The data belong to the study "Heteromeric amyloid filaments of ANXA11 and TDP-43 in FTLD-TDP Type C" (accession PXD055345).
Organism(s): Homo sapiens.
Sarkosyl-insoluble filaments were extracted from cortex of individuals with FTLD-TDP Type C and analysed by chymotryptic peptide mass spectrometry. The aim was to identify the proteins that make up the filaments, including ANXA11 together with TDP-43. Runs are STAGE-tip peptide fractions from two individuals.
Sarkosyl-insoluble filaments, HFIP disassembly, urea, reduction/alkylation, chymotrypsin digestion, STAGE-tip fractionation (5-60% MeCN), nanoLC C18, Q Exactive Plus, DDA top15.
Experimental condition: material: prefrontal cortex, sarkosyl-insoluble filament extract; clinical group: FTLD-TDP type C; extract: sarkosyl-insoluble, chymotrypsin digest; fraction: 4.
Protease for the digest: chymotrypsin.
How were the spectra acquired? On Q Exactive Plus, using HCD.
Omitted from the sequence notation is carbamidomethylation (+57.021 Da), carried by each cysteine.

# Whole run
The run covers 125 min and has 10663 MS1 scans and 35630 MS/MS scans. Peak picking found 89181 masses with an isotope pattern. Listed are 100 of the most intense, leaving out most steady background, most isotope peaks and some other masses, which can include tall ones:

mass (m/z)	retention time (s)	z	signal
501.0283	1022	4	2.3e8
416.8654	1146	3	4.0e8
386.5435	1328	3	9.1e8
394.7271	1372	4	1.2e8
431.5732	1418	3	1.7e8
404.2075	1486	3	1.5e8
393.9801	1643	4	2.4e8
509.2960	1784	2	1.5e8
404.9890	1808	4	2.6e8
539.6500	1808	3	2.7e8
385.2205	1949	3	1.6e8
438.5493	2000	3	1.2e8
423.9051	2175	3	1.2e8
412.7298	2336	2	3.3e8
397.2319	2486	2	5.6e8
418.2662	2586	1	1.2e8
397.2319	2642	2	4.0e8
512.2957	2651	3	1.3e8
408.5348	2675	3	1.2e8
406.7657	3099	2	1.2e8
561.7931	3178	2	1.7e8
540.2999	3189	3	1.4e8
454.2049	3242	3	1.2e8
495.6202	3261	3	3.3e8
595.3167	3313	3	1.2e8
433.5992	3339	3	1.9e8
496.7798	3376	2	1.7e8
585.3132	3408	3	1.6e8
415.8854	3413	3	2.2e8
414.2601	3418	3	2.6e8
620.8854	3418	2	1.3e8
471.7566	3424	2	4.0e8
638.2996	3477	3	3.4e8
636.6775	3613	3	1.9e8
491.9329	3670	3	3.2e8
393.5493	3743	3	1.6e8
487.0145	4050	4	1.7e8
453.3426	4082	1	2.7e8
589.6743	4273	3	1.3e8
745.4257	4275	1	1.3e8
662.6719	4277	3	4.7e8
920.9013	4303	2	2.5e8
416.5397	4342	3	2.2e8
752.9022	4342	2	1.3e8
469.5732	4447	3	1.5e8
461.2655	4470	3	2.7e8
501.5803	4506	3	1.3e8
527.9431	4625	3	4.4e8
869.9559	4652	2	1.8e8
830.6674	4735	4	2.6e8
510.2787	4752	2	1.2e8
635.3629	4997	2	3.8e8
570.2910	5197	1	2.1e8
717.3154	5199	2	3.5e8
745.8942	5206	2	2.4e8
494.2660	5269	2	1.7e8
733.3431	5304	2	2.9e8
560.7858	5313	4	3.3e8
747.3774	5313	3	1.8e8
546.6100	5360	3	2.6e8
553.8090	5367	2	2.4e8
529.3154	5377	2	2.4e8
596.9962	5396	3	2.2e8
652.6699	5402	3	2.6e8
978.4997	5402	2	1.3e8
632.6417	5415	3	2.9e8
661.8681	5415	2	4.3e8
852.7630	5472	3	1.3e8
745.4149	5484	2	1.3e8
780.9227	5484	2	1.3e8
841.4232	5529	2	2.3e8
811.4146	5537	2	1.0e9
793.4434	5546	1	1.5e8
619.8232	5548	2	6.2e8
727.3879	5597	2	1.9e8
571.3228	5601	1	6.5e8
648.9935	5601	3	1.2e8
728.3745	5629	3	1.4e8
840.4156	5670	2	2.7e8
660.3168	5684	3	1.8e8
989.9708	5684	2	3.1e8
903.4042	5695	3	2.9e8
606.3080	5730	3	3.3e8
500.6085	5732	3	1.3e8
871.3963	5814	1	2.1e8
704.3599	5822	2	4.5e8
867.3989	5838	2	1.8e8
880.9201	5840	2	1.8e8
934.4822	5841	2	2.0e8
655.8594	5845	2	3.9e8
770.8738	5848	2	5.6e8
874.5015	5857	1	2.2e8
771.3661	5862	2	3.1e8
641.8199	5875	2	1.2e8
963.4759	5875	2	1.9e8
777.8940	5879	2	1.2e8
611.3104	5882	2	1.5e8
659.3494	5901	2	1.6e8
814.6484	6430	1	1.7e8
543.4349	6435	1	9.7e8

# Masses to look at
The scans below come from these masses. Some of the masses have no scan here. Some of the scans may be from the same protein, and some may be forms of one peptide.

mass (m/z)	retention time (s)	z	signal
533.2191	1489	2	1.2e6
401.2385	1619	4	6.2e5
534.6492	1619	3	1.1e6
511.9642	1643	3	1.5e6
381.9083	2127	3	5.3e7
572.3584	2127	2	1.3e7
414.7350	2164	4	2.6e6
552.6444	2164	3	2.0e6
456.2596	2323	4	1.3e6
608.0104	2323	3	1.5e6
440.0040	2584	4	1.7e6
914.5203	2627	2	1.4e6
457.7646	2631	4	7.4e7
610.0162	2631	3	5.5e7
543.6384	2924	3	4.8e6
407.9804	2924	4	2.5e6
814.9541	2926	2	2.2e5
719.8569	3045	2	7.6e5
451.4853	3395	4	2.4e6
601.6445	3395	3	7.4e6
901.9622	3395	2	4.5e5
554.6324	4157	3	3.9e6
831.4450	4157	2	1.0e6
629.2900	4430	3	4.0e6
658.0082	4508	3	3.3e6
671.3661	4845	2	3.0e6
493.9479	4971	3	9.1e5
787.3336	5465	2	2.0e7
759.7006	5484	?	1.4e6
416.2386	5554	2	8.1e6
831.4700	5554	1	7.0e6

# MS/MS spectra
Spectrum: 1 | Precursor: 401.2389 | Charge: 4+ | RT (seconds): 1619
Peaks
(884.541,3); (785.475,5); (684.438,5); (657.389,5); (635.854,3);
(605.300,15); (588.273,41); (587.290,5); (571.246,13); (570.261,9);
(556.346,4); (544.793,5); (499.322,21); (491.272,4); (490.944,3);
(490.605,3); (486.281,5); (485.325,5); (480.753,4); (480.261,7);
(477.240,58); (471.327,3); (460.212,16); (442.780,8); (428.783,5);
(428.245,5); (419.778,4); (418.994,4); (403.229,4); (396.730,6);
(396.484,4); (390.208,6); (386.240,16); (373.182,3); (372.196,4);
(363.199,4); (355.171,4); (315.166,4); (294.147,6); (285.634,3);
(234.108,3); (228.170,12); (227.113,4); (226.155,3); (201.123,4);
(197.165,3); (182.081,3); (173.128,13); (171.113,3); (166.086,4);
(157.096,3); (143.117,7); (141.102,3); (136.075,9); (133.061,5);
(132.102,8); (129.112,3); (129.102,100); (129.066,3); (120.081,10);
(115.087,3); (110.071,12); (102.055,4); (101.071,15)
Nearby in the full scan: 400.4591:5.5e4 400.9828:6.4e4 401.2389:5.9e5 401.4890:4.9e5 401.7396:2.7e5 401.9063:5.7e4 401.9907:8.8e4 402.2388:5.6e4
Suggested sequence: VKSAIKTVGLQSRTN [0.98]
Source protein: Very-long-chain 3-oxoacyl-CoA reductase (HSD17B12, Q53GQ0)
Fragment assignments:
133.061,y(1) +N
234.108,y(2) +T
390.208,y(3) +R
477.240,y(4) +S
605.300,y(5) +Q
228.170,b(2) +VK
386.240,b(4) +SA
499.322,b(5) +I
442.780,b(9)++
372.196,y(3)-H2O
373.182,y(3)-NH3
460.212,y(4)-NH3
587.290,y(5)-H2O
588.273,y(5)-NH3
294.147,y(5)-H2O++
635.854,y(12)-NH3++
471.327,a(5)
129.102,internal VG-CO
143.117,internal GL-CO
157.096,internal VG
171.113,internal GL
173.128,internal TV-CO
201.123,internal TV
101.071,Q immonium
129.112,R immonium

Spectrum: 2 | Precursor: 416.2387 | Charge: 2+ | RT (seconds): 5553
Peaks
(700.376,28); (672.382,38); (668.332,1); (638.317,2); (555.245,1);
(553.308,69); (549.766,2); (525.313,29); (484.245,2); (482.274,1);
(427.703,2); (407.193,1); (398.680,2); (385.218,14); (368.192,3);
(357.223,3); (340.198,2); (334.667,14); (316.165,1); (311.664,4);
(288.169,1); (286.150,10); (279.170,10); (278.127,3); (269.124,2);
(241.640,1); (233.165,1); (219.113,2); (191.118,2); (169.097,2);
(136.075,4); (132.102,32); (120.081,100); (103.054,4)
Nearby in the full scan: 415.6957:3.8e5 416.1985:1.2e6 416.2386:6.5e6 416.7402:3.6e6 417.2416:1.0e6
Suggested sequence: [+42.0106]-SRVPAFL [0.99]
Source protein: Ketimine reductase mu-crystallin (CRYM, Q14894)
Fragment assignments:
132.102,y(1) +L
279.170,y(2) +F
286.150,b(2) +[+42.0106]-SR
385.218,b(3) +V
482.274,b(4) +P
241.640,b(4)++
553.308,b(5) +A
700.376,b(6) +F
269.124,b(2)-NH3
368.192,b(3)-NH3
357.223,a(3)
525.313,a(5)
672.382,a(6)
169.097,internal PA
191.118,internal AF-CO
219.113,internal AF
316.165,internal PAF
120.081,F immonium

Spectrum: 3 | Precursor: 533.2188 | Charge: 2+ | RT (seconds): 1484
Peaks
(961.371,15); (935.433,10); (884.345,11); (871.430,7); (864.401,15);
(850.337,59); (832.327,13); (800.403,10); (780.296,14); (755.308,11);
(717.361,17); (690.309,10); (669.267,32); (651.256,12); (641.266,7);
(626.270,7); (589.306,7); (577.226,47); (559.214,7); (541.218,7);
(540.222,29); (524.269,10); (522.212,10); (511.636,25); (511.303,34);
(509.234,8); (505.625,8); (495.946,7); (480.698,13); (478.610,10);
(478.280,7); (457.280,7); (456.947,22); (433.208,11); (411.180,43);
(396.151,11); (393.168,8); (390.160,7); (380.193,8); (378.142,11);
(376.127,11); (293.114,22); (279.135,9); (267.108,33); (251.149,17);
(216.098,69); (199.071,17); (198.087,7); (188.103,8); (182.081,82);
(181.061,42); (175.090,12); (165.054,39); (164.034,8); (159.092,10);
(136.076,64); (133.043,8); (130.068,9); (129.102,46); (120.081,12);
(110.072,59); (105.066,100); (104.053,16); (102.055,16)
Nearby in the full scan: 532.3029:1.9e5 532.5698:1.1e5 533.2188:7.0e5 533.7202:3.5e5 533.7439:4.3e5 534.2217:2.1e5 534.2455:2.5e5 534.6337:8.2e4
Suggested sequence: SQCLHEEY [0.99]
Source protein: Very-long-chain 3-oxoacyl-CoA reductase (HSD17B12, Q53GQ0)
Fragment assignments:
182.081,y(1) +Y
577.226,y(4) +HEE
690.309,y(5) +L
850.337,y(6) +C
216.098,b(2) +SQ
376.127,b(3) +C
626.270,b(5) +LH
755.308,b(6) +E
884.345,b(7) +E
293.114,y(2)-H2O
559.214,y(4)-H2O
832.327,y(6)-H2O
961.371,y(7)-NH3
480.698,y(7)-H2O++
198.087,b(2)-H2O
199.071,b(2)-NH3
188.103,a(2)
251.149,internal LH
267.108,internal HE
378.142,internal HEE-H2O
380.193,internal LHE
396.151,internal HEE
411.180,internal CLH
509.234,internal LHEE
540.222,internal CLHE
102.055,E immonium
110.072,H immonium
133.043,C(cam) immonium
136.076,Y immonium
Likely also present: MAM[+15.9949]QRPGPY [z=2] - y(2) 279.135, y(4) 433.208, y(5) 589.306, y(6) 717.361, y(7) 864.401, y(8) 935.433

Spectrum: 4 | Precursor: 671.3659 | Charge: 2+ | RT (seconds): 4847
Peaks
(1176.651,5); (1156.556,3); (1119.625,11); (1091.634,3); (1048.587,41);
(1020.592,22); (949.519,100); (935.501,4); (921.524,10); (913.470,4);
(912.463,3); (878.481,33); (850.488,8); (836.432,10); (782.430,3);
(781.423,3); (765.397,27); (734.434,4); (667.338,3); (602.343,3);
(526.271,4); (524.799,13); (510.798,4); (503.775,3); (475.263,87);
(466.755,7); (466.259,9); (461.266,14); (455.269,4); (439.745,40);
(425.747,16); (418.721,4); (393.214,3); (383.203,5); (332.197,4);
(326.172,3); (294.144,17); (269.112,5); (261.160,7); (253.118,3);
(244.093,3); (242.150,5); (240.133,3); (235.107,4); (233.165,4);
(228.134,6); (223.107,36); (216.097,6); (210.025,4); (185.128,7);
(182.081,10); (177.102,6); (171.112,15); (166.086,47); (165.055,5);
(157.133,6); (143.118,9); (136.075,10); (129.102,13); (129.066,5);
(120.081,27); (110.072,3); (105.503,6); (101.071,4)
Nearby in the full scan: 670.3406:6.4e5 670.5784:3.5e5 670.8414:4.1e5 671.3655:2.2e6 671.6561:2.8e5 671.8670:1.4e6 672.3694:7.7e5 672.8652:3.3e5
Suggested sequence: SQGPRPAAIAVAGF [0.99]
Source protein: Solute carrier family 2, facilitated glucose transporter member 1 (SLC2A1, P11166)
Fragment assignments:
166.086,y(1) +F
223.107,y(2) +G
294.144,y(3) +A
393.214,y(4) +V
216.097,b(2) +SQ
526.271,b(5) +GPR
765.397,b(8) +PAA
383.203,b(8)++
878.481,b(9) +I
439.745,b(9)++
949.519,b(10) +A
475.263,b(10)++
1048.587,b(11) +V
524.799,b(11)++
1119.625,b(12) +A
1176.651,b(13) +G
466.259,b(10)-H2O++
466.755,b(10)-NH3++
850.488,a(9)
921.524,a(10)
1020.592,a(11)
1091.634,a(12)
129.066,internal AG
143.118,internal AV-CO
157.133,internal AI-CO
171.112,internal AV
185.128,internal AI
228.134,internal VAG
240.133,internal PAA
242.150,internal AVA
101.071,Q immonium
120.081,F immonium

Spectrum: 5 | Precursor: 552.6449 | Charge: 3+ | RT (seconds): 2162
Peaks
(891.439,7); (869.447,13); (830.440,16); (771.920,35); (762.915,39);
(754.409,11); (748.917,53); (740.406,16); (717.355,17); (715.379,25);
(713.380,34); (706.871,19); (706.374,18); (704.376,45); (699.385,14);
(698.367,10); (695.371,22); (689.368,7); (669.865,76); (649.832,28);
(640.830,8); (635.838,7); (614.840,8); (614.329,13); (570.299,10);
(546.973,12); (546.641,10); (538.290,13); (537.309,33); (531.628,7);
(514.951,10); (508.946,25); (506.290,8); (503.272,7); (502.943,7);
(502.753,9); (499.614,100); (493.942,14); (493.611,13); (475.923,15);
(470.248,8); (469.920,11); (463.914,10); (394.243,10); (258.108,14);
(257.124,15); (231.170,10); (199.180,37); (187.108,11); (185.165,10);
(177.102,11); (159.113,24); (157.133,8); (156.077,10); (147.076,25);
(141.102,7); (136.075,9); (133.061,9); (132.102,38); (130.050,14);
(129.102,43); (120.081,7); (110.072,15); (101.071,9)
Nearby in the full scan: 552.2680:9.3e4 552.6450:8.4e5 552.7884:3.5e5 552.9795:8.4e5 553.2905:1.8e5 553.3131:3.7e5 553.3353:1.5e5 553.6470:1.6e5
Suggested sequence: LINRNEENRAKSVL [0.99]
Source protein: Solute carrier family 2, facilitated glucose transporter member 1 (SLC2A1, P11166)
Fragment assignments:
132.102,y(1) +L
231.170,y(2) +V
394.243,y(7)++
715.379,y(12)++
771.920,y(13)++ +I
514.951,y(13)+++
740.406,b(6)
869.447,b(7) +E
570.299,b(9)++ +NR
669.865,b(11)++ +AK
713.380,b(12)++ +S
762.915,b(13)++ +V
706.374,y(12)-H2O++
706.871,y(12)-NH3++
704.376,b(12)-H2O++
754.409,b(13)-NH3++
199.180,a(2)
546.641,parent-H2O+++
546.973,parent-NH3+++
159.113,internal SV-CO
187.108,internal SV

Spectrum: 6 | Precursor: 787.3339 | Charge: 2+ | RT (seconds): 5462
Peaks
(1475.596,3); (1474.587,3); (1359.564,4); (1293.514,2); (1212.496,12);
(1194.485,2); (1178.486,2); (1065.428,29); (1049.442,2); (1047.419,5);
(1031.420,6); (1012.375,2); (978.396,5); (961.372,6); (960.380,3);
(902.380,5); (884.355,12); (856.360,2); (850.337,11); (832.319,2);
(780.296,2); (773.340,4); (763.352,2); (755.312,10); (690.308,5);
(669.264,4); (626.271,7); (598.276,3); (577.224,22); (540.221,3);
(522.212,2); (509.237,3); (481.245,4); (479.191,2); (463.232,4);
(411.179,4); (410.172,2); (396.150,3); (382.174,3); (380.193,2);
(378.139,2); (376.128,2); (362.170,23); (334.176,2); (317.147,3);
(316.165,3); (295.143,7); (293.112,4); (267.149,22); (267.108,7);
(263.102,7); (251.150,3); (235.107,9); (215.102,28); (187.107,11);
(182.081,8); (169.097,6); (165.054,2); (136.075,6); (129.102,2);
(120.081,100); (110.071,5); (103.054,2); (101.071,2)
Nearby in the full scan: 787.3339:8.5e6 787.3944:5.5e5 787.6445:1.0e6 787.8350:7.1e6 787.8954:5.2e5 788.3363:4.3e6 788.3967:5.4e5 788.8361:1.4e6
Compared with scan 3, the neutral mass is about 508.23 Da heavier. Shared peaks include scan 3's y(1), y(4), y(5) and y(6). Shifted by that mass: that scan's b(3) to 884.355 (b(7) here).
Suggested sequence: VDFFSQCLHEEY [0.99]
Source protein: Very-long-chain 3-oxoacyl-CoA reductase (HSD17B12, Q53GQ0)
Fragment assignments:
182.081,y(1) +Y
577.224,y(4) +HEE
690.308,y(5) +L
850.337,y(6) +C
978.396,y(7) +Q
1065.428,y(8) +S
1212.496,y(9) +F
1359.564,y(10) +F
1474.587,y(11) +D
215.102,b(2) +VD
362.170,b(3) +F
509.237,b(4) +F
884.355,b(7) +SQC
293.112,y(2)-H2O
960.380,y(7)-H2O
961.372,y(7)-NH3
1047.419,y(8)-H2O
1194.485,y(9)-H2O
187.107,a(2)
334.176,a(3)
481.245,a(4)
856.360,a(7)
235.107,internal FS
251.150,internal LH
263.102,internal DF
267.108,internal HE
267.149,internal FF-CO
295.143,internal FF
376.128,internal SQC
378.139,internal HEE-H2O
380.193,internal LHE
382.174,internal FFS
396.150,internal HEE
410.172,internal DFF
411.179,internal CLH
540.221,internal CLHE
101.071,Q immonium
110.071,H immonium
120.081,F immonium
136.075,Y immonium
1475.596,y(11) isotope

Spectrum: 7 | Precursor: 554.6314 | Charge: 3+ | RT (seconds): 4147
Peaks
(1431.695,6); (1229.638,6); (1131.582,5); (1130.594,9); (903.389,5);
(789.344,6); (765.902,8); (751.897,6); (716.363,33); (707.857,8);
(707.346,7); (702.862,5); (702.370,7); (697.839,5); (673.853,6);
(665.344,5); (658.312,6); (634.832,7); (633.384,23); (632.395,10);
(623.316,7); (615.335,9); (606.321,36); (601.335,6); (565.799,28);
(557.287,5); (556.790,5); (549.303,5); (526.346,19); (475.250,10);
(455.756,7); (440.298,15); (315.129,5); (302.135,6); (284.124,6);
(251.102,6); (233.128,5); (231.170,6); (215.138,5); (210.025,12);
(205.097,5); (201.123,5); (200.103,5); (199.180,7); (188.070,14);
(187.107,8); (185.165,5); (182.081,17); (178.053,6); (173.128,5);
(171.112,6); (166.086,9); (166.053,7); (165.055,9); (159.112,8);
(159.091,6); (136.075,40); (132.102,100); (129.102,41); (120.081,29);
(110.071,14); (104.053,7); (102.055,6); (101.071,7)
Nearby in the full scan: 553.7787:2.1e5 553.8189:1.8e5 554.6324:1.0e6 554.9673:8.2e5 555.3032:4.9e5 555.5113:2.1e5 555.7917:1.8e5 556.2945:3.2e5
Suggested sequence: VSDPKRTIAQDYGVL [0.90]
Source protein: Peroxiredoxin-1 (PRDX1, Q06830)
Fragment assignments:
132.102,y(1) +L
231.170,y(2) +V
187.107,b(2) +VS
302.135,b(3) +D
606.321,b(11)++
716.363,b(13)++ +YG
765.902,b(14)++ +V
284.124,b(3)-H2O
707.857,b(13)-NH3++
159.112,a(2)
315.129,internal AQD
101.071,Q immonium
136.075,Y immonium

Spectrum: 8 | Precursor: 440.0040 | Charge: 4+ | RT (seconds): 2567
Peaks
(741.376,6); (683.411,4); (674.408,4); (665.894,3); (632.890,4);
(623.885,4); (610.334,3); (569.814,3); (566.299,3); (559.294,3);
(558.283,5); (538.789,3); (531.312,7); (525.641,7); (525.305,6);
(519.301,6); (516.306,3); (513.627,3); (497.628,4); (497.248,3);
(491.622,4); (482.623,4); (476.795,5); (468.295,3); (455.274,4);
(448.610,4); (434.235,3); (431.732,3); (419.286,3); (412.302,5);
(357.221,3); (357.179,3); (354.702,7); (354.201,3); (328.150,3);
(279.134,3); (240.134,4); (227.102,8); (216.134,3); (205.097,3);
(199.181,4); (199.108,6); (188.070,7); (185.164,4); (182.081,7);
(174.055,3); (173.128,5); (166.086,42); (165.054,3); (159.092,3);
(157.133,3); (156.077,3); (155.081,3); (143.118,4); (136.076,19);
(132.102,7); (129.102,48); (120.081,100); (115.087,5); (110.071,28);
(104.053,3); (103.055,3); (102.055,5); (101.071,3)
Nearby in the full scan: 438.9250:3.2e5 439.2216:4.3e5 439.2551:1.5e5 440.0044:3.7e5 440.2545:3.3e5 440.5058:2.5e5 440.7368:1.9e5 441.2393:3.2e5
Suggested sequence: KIRKPTLDKPSPETF [0.80]
Source protein: Very-long-chain 3-oxoacyl-CoA reductase (HSD17B12, Q53GQ0), if the peptide is right
Fragment assignments:
166.086,y(1) +F
419.286,b(7)++
476.795,b(8)++ +D
632.890,b(11)++ +KPS
497.628,b(13)+++ +PE
531.312,b(14)+++ +T
623.885,b(11)-H2O++
328.150,internal PET
102.055,E immonium
120.081,F immonium

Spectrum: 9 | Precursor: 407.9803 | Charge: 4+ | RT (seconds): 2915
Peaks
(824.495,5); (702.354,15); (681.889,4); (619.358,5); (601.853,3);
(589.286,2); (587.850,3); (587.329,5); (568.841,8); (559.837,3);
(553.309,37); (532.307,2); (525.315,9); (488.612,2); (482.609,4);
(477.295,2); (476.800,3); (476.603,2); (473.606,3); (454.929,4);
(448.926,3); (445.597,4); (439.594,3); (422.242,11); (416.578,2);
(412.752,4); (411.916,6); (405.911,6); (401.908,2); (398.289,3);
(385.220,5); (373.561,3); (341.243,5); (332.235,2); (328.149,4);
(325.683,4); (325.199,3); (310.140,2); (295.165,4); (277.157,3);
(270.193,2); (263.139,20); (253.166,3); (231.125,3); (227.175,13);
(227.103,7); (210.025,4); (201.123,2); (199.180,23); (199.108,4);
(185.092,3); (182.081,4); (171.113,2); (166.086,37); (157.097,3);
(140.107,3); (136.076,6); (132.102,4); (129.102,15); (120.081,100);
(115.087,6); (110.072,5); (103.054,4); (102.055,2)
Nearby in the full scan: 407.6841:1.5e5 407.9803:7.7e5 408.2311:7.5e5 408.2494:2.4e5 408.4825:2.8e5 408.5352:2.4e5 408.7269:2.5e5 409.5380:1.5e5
Suggested sequence: IRKPTLDKPSPETF [0.99]
Source protein: Very-long-chain 3-oxoacyl-CoA reductase (HSD17B12, Q53GQ0)
Fragment assignments:
166.086,y(1) +F
270.193,b(2) +IR
398.289,b(3) +K
824.495,b(7)
412.752,b(7)++
476.800,b(8)++ +K
568.841,b(10)++ +PS
411.916,b(11)+++ +P
681.889,b(12)++ +E
454.929,b(12)+++
488.612,b(13)+++ +T
253.166,b(2)-NH3
559.837,b(10)-H2O++
310.140,internal PET-H2O
328.149,internal PET
102.055,E immonium
120.081,F immonium

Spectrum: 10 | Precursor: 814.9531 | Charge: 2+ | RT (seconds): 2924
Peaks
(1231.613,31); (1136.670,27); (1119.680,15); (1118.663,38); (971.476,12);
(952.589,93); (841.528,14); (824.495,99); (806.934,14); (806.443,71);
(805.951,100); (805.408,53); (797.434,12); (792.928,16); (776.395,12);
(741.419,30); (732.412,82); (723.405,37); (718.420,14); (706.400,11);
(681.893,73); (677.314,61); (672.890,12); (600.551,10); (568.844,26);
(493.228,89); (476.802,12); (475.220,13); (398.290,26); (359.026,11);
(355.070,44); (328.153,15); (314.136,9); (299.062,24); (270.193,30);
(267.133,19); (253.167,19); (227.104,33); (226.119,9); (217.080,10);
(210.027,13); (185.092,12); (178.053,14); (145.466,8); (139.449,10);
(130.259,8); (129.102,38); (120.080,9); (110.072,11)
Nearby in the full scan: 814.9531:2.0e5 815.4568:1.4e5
Same neutral mass as scan 9, in a different charge state and at about the same time. The peaks in common include that scan's b(2), b(3), b(7), b(8)++, b(10)++ and b(12)++.
Suggested sequence: IRKPTLDKPSPETF [0.99]
Source protein: Very-long-chain 3-oxoacyl-CoA reductase (HSD17B12, Q53GQ0)
Fragment assignments:
267.133,y(2) +TF
493.228,y(4) +PE
677.314,y(6) +PS
805.408,y(7) +K
1231.613,y(11)
270.193,b(2) +IR
398.290,b(3) +K
824.495,b(7)
952.589,b(8) +K
476.802,b(8)++
1136.670,b(10) +PS
568.844,b(10)++
681.893,b(12)++ +PE
732.412,b(13)++ +T
475.220,y(4)-H2O
253.167,b(2)-NH3
1118.663,b(10)-H2O
672.890,b(12)-H2O++
723.405,b(13)-H2O++
805.951,parent-H2O++
806.443,parent-NH3++
185.092,internal PS
227.104,internal PE
314.136,internal SPE
120.080,F immonium

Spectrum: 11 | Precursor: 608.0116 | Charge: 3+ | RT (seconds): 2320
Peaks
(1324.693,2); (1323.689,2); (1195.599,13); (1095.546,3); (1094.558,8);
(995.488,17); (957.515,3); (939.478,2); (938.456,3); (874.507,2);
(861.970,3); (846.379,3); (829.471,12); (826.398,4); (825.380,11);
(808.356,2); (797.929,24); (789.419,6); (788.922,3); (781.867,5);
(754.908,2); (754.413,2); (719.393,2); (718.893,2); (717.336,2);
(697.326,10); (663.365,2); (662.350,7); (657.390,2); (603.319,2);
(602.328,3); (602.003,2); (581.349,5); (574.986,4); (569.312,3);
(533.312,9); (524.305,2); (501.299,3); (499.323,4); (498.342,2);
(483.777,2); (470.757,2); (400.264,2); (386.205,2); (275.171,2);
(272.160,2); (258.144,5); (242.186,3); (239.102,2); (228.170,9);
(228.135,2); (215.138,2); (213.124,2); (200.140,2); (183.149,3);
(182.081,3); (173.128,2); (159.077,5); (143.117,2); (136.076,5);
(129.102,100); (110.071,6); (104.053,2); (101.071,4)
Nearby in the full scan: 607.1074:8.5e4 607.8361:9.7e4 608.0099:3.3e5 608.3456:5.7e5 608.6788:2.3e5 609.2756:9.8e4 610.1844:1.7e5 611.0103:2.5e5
Relative to scan 1, this peptide measures about 220.09 Da heavier. Recurring here: that scan's b(2) and b(5). Moved by the same mass: that scan's y(4) to 697.326 (y(6) here), y(5) to 825.380 (y(7) here).
Suggested sequence: VKSAIKTVGLQSRTNGY [0.99]
Source protein: Very-long-chain 3-oxoacyl-CoA reductase (HSD17B12, Q53GQ0)
Fragment assignments:
182.081,y(1) +Y
239.102,y(2) +G
697.326,y(6)
825.380,y(7) +Q
938.456,y(8) +L
995.488,y(9) +G
1094.558,y(10) +V
1195.599,y(11) +T
1323.689,y(12) +K
662.350,y(12)++
718.893,y(13)++ +I
754.413,y(14)++ +A
797.929,y(15)++ +S
861.970,y(16)++ +K
574.986,y(16)+++
228.170,b(2) +VK
499.323,b(5) +SAI
808.356,y(7)-NH3
788.922,y(15)-H2O++
789.419,y(15)-NH3++
602.003,parent-H2O+++
602.328,parent-NH3+++
258.144,internal TVG
272.160,internal SAI
386.205,internal GLQS
101.071,Q immonium
136.076,Y immonium
719.393,y(13)++ isotope
754.908,y(14)++ isotope
1324.693,y(12) isotope

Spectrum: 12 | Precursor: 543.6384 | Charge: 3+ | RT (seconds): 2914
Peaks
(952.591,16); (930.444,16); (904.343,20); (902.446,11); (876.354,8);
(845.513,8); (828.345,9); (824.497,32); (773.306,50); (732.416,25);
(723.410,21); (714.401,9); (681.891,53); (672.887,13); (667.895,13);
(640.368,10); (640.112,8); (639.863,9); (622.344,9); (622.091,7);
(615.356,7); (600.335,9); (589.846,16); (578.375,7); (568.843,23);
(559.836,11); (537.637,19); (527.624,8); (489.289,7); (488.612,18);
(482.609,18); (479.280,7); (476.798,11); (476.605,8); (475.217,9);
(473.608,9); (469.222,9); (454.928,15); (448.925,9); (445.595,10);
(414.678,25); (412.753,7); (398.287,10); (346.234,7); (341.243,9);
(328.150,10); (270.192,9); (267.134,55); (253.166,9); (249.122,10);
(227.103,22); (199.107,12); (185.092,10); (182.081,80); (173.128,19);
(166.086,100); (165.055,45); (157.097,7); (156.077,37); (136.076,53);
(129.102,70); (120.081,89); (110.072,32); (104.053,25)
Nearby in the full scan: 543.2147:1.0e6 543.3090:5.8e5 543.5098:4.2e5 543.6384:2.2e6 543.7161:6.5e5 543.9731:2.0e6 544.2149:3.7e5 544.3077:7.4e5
Same neutral mass as scan 9, at another charge and at about the same time. The peaks in common include scan 9's b(2), b(3), b(7), b(7)++, b(8)++, b(10)++, b(12)++ and y(1).
Suggested sequence: IRKPTLDKPSPETF [0.99]
Source protein: Very-long-chain 3-oxoacyl-CoA reductase (HSD17B12, Q53GQ0)
Fragment assignments:
166.086,y(1) +F
267.134,y(2) +T
270.192,b(2) +IR
398.287,b(3) +K
824.497,b(7)
412.753,b(7)++
952.591,b(8) +K
476.798,b(8)++
568.843,b(10)++ +PS
681.891,b(12)++ +PE
732.416,b(13)++ +T
249.122,y(2)-H2O
475.217,y(4)-H2O
253.166,b(2)-NH3
578.375,b(5)-H2O
346.234,b(6)-H2O++
559.836,b(10)-H2O++
672.887,b(12)-H2O++
723.410,b(13)-H2O++
537.637,parent-H2O+++
157.097,internal PS-CO
185.092,internal PS
199.107,internal PT
227.103,internal PE
328.150,internal PET
120.081,F immonium

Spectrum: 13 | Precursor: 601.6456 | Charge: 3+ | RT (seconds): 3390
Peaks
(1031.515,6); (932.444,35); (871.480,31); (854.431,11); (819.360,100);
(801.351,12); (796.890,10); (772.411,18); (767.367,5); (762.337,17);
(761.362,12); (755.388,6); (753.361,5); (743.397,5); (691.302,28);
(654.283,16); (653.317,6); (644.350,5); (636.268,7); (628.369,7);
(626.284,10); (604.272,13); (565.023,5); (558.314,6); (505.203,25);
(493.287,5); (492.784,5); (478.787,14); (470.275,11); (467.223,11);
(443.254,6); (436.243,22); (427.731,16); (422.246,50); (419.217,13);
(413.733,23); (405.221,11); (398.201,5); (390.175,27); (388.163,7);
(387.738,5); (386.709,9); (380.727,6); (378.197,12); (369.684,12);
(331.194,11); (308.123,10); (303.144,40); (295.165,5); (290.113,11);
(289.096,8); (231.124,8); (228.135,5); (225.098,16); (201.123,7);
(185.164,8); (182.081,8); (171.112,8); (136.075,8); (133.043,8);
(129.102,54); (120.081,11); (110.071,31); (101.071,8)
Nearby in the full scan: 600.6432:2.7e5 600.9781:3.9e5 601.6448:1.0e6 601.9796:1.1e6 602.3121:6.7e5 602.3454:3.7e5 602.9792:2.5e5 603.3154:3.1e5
Suggested sequence: KKLNCQVIGASVDSHF [0.99]
Source protein: Peroxiredoxin-1 (PRDX1, Q06830)
Fragment assignments:
303.144,y(2) +HF
390.175,y(3) +S
505.203,y(4) +D
604.272,y(5) +V
691.302,y(6) +S
762.337,y(7) +A
819.360,y(8) +G
932.444,y(9) +I
1031.515,y(10) +V
129.102,b(2)++ +KK
644.350,b(5) +LNC
772.411,b(6) +Q
386.709,b(6)++
871.480,b(7) +V
436.243,b(7)++
492.784,b(8)++ +I
801.351,y(8)-H2O
755.388,b(6)-NH3
378.197,b(6)-NH3++
427.731,b(7)-NH3++
171.112,internal IG
225.098,internal SH
228.135,internal LN
289.096,internal CQ
388.163,internal LNC
101.071,Q immonium
110.071,H immonium
120.081,F immonium
133.043,C(cam) immonium
493.287,b(8)++ isotope

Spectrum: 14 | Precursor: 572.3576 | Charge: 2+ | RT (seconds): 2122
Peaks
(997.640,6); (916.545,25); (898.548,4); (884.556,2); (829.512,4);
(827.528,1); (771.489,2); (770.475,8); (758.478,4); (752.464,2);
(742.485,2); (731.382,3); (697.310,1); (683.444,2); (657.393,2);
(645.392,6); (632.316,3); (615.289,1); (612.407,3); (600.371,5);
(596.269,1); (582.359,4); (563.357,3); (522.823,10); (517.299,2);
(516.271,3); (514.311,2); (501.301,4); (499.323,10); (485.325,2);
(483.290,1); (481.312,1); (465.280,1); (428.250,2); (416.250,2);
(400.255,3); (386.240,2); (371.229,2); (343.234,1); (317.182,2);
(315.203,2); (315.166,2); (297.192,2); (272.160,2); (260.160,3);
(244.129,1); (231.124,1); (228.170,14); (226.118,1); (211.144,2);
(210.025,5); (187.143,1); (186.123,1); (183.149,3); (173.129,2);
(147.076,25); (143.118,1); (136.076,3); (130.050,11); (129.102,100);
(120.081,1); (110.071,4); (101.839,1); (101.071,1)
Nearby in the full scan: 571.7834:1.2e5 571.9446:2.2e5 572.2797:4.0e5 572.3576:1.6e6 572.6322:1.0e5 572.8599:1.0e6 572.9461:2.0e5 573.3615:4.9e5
Compared with scan 1, the neutral mass is about 458.23 Da lighter. The peaks in common include scan 1's b(2), b(4) and b(5). Moved by the same mass: scan 1's y(5) to 147.076 (y(1) here).
Suggested sequence: VKSAIKTVGLQ [0.99]
Source protein: Very-long-chain 3-oxoacyl-CoA reductase (HSD17B12, Q53GQ0)
Fragment assignments:
147.076,y(1) +Q
260.160,y(2) +L
317.182,y(3) +G
416.250,y(4) +V
517.299,y(5) +T
645.392,y(6) +K
758.478,y(7) +I
829.512,y(8) +A
916.545,y(9) +S
522.823,y(10)++ +K
228.170,b(2) +VK
315.203,b(3) +S
386.240,b(4) +A
499.323,b(5) +I
827.528,b(8) +KTV
884.556,b(9) +G
997.640,b(10) +L
130.050,y(1)-NH3
371.229,y(7)-NH3++
514.311,y(10)-NH3++
211.144,b(2)-NH3
297.192,b(3)-H2O
481.312,b(5)-H2O
563.357,parent-H2O++
272.160,internal SAI
343.234,internal IKT
400.255,internal KSAI
101.071,Q immonium

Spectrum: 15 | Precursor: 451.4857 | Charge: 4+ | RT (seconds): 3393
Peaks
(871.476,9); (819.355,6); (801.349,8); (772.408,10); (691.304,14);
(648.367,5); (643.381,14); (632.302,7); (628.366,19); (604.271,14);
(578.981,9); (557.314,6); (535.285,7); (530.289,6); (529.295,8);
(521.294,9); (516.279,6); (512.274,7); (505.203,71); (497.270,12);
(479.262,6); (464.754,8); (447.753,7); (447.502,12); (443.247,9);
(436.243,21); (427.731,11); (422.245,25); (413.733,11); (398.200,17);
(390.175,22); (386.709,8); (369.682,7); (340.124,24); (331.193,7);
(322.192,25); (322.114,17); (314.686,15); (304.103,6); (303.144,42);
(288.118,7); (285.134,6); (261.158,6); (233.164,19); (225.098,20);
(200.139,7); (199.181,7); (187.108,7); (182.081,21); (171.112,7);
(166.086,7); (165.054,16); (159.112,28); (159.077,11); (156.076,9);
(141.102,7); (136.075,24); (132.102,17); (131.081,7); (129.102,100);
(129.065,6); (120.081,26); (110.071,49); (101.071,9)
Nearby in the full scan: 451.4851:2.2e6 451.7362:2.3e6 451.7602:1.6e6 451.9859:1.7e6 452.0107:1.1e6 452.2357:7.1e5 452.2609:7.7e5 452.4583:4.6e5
Same neutral mass as scan 13, at another charge and at about the same time. The peaks in common include scan 13's b(7), b(7)++, y(2), y(3), y(4), y(5), y(6) and y(8).
Suggested sequence: KKLNCQVIGASVDSHF [0.99]
Source protein: Peroxiredoxin-1 (PRDX1, Q06830)
Fragment assignments:
166.086,y(1) +F
303.144,y(2) +H
390.175,y(3) +S
505.203,y(4) +D
604.271,y(5) +V
691.304,y(6) +S
819.355,y(8) +GA
129.102,b(2)++ +KK
772.408,b(6)
386.709,b(6)++
871.476,b(7) +V
436.243,b(7)++
521.294,b(9)++ +IG
285.134,y(2)-H2O
801.349,y(8)-H2O
427.731,b(7)-NH3++
129.065,internal GA
131.081,internal AS-CO
159.077,internal AS
159.112,internal SV-CO
171.112,internal IG
187.108,internal SV
225.098,internal SH
322.114,internal DSH-H2O
340.124,internal DSH
101.071,Q immonium
110.071,H immonium
120.081,F immonium

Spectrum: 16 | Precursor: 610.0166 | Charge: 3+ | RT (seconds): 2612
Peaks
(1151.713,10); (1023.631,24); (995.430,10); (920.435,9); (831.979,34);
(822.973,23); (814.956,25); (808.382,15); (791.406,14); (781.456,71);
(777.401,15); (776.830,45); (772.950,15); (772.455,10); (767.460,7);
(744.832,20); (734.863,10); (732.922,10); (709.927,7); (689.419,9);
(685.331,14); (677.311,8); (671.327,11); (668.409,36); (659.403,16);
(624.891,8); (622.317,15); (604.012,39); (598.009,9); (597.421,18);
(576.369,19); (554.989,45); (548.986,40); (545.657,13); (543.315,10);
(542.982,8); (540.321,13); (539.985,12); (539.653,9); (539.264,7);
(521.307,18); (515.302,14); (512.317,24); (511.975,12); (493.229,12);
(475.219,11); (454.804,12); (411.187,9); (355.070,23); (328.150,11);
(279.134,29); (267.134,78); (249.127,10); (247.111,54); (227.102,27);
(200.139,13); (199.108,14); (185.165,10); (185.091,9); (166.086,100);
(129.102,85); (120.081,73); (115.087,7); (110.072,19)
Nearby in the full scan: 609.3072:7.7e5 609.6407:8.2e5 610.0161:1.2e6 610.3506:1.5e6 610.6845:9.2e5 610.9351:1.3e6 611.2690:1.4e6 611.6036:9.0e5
Relative to scan 12, this peptide measures about 199.13 Da heavier. Shared peaks include scan 12's y(1) and y(2). Moved by the same mass, divided by the ion's charge: scan 12's b(3) to 597.421 (b(5) here), b(7) to 1023.631 (b(9) here), b(7)++ to 512.317 (b(9)++ here), b(8)++ to 576.369 (b(10)++ here), b(10)++ to 668.409 (b(12)++ here).
Suggested sequence: AKIRKPTLDKPSPETF [0.99]
Source protein: Very-long-chain 3-oxoacyl-CoA reductase (HSD17B12, Q53GQ0)
Fragment assignments:
166.086,y(1) +F
267.134,y(2) +T
493.229,y(4) +PE
677.311,y(6) +PS
920.435,y(8) +DK
814.956,y(14)++
200.139,b(2) +AK
597.421,b(5) +IRK
454.804,b(8)++ +PTL
1023.631,b(9) +D
512.317,b(9)++
576.369,b(10)++ +K
624.891,b(11)++ +P
668.409,b(12)++ +S
781.456,b(14)++ +PE
831.979,b(15)++ +T
475.219,y(4)-H2O
659.403,b(12)-H2O++
772.455,b(14)-H2O++
772.950,b(14)-NH3++
822.973,b(15)-H2O++
604.012,parent-H2O+++
185.091,internal PS
199.108,internal PT
227.102,internal PE
328.150,internal PET
411.187,internal PSPE
120.081,F immonium

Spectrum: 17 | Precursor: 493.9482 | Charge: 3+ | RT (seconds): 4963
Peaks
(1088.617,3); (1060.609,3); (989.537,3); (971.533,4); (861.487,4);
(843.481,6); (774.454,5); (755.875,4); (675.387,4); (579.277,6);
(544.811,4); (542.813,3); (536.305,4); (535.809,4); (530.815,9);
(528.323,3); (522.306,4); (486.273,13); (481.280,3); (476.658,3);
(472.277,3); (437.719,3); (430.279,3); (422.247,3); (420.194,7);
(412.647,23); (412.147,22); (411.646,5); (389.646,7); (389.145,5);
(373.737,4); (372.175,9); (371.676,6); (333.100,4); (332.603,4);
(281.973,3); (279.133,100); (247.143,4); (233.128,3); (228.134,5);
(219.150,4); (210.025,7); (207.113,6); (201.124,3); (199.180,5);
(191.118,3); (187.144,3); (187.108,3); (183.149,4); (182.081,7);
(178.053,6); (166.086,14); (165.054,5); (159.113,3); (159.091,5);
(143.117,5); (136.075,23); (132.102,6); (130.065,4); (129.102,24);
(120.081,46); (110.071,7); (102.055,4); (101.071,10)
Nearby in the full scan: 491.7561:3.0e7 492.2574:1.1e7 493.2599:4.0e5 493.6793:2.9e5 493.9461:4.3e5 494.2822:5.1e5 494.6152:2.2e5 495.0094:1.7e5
Suggested sequence: RSKGVFVQSVLPY [0.98]
Source protein: Very-long-chain 3-oxoacyl-CoA reductase (HSD17B12, Q53GQ0)
Fragment assignments:
182.081,y(1) +Y
279.133,y(2) +P
528.323,b(5)
675.387,b(6) +F
774.454,b(7) +V
989.537,b(9) +QS
1088.617,b(10) +V
544.811,b(10)++
971.533,b(9)-H2O
486.273,b(9)-H2O++
535.809,b(10)-H2O++
536.305,b(10)-NH3++
159.113,internal SV-CO
187.108,internal SV
219.150,internal VF-CO
228.134,internal VQ
247.143,internal VF
101.071,Q immonium
120.081,F immonium
136.075,Y immonium

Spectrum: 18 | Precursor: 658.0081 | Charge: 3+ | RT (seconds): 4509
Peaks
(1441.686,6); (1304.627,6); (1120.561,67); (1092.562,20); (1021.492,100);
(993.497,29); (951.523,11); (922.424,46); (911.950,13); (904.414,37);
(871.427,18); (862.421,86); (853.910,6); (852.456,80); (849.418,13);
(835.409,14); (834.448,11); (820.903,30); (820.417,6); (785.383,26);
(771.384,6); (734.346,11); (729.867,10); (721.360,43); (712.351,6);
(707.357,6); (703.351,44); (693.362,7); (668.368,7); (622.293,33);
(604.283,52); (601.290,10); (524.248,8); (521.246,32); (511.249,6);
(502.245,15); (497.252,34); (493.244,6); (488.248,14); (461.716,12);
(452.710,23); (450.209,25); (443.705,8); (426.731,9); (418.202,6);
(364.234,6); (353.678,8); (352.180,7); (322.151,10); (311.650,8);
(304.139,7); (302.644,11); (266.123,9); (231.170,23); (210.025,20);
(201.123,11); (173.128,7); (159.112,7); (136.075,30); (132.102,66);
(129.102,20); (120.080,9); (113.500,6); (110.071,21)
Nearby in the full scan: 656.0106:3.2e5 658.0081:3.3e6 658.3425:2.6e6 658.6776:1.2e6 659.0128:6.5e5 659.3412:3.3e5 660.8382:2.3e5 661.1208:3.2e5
Suggested sequence: YEDRGITSVVPSHQATVL [0.99]
Source protein: Ketimine reductase mu-crystallin (CRYM, Q14894)
Fragment assignments:
132.102,y(1) +L
231.170,y(2) +V
668.368,y(6)
852.456,y(8) +PS
426.731,y(8)++
951.523,y(9) +V
734.346,b(6)
418.202,b(7)++ +T
922.424,b(8) +S
461.716,b(8)++
1021.492,b(9) +V
511.249,b(9)++
1120.561,b(10) +V
721.360,b(13)++ +PSH
785.383,b(14)++ +Q
820.903,b(15)++ +A
871.427,b(16)++ +T
834.448,y(8)-H2O
904.414,b(8)-H2O
452.710,b(8)-H2O++
502.245,b(9)-H2O++
712.351,b(13)-H2O++
862.421,b(16)-H2O++
911.950,b(17)-H2O++
993.497,a(9)
1092.562,a(10)
173.128,internal TV-CO
201.123,internal TV
266.123,internal HQ
304.139,internal PSH-H2O
322.151,internal PSH
450.209,internal PSHQ
521.246,internal PSHQA
622.293,internal PSHQAT
110.071,H immonium
136.075,Y immonium

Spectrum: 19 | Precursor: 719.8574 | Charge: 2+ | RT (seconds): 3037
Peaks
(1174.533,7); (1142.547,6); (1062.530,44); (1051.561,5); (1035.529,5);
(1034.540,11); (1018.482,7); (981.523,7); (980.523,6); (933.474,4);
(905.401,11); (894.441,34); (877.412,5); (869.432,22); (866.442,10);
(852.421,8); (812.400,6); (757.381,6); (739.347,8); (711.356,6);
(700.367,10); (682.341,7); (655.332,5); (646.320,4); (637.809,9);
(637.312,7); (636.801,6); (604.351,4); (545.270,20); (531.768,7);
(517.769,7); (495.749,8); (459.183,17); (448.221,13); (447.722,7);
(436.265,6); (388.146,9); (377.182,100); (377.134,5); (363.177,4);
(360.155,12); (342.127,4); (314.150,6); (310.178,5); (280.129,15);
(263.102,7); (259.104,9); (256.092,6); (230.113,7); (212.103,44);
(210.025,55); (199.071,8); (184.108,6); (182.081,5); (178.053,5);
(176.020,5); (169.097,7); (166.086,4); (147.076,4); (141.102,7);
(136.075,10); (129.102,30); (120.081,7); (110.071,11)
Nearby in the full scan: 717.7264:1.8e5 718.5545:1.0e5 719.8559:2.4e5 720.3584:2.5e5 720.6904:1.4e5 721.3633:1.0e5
Suggested sequence: [+42.0106]-SSGNAKIGHPAPNF [0.99]
Source protein: Peroxiredoxin-1 (PRDX1, Q06830)
Fragment assignments:
166.086,y(1) +F
280.129,y(2) +N
377.182,y(3) +P
448.221,y(4) +A
545.270,y(5) +P
682.341,y(6) +H
739.347,y(7) +G
852.421,y(8) +I
980.523,y(9) +K
1051.561,y(10) +A
655.332,y(13)++ +SGN
388.146,b(4)
459.183,b(5) +A
700.367,b(7) +KI
757.381,b(8) +G
894.441,b(9) +H
447.722,b(9)++
1062.530,b(11) +PA
531.768,b(11)++
637.312,b(13)++ +PN
263.102,y(2)-NH3
360.155,y(3)-NH3
1034.540,y(10)-NH3
517.769,y(10)-NH3++
646.320,y(13)-H2O++
199.071,b(2)-H2O
256.092,b(3)-H2O
877.412,b(9)-NH3
1142.547,b(12)-NH3
866.442,a(9)
711.356,parent-NH3++
141.102,internal PA-CO
169.097,internal PA
184.108,internal PN-CO
212.103,internal PN
259.104,internal SGN
363.177,internal GHPA
436.265,internal KIGH
110.071,H immonium
120.081,F immonium
637.809,b(13)++ isotope
981.523,y(9) isotope

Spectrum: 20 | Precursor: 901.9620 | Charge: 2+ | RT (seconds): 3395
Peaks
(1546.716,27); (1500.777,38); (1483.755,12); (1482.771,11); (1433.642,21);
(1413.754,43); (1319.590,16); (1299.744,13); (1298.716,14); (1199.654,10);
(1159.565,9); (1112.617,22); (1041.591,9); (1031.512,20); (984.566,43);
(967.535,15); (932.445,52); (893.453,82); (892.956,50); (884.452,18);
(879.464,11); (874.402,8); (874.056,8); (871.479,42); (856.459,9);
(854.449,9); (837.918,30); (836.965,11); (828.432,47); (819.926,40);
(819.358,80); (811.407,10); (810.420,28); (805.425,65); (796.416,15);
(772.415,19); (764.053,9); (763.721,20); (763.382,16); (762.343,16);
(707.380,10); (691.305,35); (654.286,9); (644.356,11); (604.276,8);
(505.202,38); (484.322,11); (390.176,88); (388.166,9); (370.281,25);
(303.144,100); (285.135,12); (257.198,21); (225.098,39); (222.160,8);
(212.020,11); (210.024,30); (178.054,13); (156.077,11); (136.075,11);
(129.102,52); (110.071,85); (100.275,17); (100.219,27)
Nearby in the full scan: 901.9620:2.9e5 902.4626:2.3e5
The same neutral mass as scan 15, at another charge and at about the same time. The peaks in common include scan 15's b(6), b(7), y(2), y(3), y(4), y(5), y(6) and y(8).
Suggested sequence: KKLNCQVIGASVDSHF [0.99]
Source protein: Peroxiredoxin-1 (PRDX1, Q06830)
Fragment assignments:
303.144,y(2) +HF
390.176,y(3) +S
505.202,y(4) +D
604.276,y(5) +V
691.305,y(6) +S
762.343,y(7) +A
819.358,y(8) +G
932.445,y(9) +I
1031.512,y(10) +V
1159.565,y(11) +Q
1319.590,y(12) +C
1433.642,y(13) +N
1546.716,y(14) +L
837.918,y(15)++ +K
257.198,b(2) +KK
370.281,b(3) +L
484.322,b(4) +N
644.356,b(5) +C
772.415,b(6) +Q
871.479,b(7) +V
984.566,b(8) +I
1041.591,b(9) +G
1112.617,b(10) +A
1199.654,b(11) +S
1298.716,b(12) +V
1413.754,b(13) +D
707.380,b(13)++
1500.777,b(14) +S
285.135,y(2)-H2O
854.449,b(7)-NH3
967.535,b(8)-NH3
1482.771,b(14)-H2O
1483.755,b(14)-NH3
810.420,b(15)-H2O++
892.956,parent-H2O++
893.453,parent-NH3++
225.098,internal SH
388.166,internal LNC
110.071,H immonium

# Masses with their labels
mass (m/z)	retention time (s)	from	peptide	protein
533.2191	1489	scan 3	SQCLHEEY	HSD17B12
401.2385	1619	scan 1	VKSAIKTVGLQSRTN	HSD17B12
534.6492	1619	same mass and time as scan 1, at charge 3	VKSAIKTVGLQSRTN	HSD17B12
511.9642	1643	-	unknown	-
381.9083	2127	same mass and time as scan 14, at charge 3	VKSAIKTVGLQ	HSD17B12
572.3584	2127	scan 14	VKSAIKTVGLQ	HSD17B12
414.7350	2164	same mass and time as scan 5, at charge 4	LINRNEENRAKSVL	SLC2A1
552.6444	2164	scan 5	LINRNEENRAKSVL	SLC2A1
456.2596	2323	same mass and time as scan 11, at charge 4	VKSAIKTVGLQSRTNGY	HSD17B12
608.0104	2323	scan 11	VKSAIKTVGLQSRTNGY	HSD17B12
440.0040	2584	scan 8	KIRKPTLDKPSPETF (uncertain)	HSD17B12, if the peptide is right
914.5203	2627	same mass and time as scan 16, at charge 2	AKIRKPTLDKPSPETF	HSD17B12
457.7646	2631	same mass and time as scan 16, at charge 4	AKIRKPTLDKPSPETF	HSD17B12
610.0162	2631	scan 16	AKIRKPTLDKPSPETF	HSD17B12
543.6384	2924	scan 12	IRKPTLDKPSPETF	HSD17B12
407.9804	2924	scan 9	IRKPTLDKPSPETF	HSD17B12
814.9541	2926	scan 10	IRKPTLDKPSPETF	HSD17B12
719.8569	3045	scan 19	[+42.0106]-SSGNAKIGHPAPNF	PRDX1
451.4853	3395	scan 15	KKLNCQVIGASVDSHF	PRDX1
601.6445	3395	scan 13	KKLNCQVIGASVDSHF	PRDX1
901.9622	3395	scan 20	KKLNCQVIGASVDSHF	PRDX1
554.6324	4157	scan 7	VSDPKRTIAQDYGVL	PRDX1
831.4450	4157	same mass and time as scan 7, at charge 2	VSDPKRTIAQDYGVL	PRDX1
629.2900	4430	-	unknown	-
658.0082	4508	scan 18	YEDRGITSVVPSHQATVL	CRYM
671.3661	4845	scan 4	SQGPRPAAIAVAGF	SLC2A1
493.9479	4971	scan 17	RSKGVFVQSVLPY	HSD17B12
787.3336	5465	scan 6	VDFFSQCLHEEY	HSD17B12
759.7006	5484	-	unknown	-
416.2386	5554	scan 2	[+42.0106]-SRVPAFL	CRYM
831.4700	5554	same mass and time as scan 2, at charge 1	[+42.0106]-SRVPAFL	CRYM

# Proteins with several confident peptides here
- Scans 1, 3, 6, 9, 10, 11, 12, 14, 16 and 17: 8 peptides of Very-long-chain 3-oxoacyl-CoA reductase (HSD17B12, Q53GQ0). These scans cover residues 209-233 and 240-272 of its 312 residues. Scan 8 may belong here too.
- Scans 2 and 18: 2 peptides of Ketimine reductase mu-crystallin (CRYM, Q14894). These scans cover residues 2-8 and 80-97 of its 314 residues.
- Scans 4 and 5: 2 peptides of Solute carrier family 2, facilitated glucose transporter member 1 (SLC2A1, P11166). These scans cover residues 215-228 and 396-409 of its 492 residues.
- Scans 7, 13, 15, 19 and 20: 3 peptides of Peroxiredoxin-1 (PRDX1, Q06830). These scans cover residues 2-15, 67-82 and 105-119 of its 199 residues.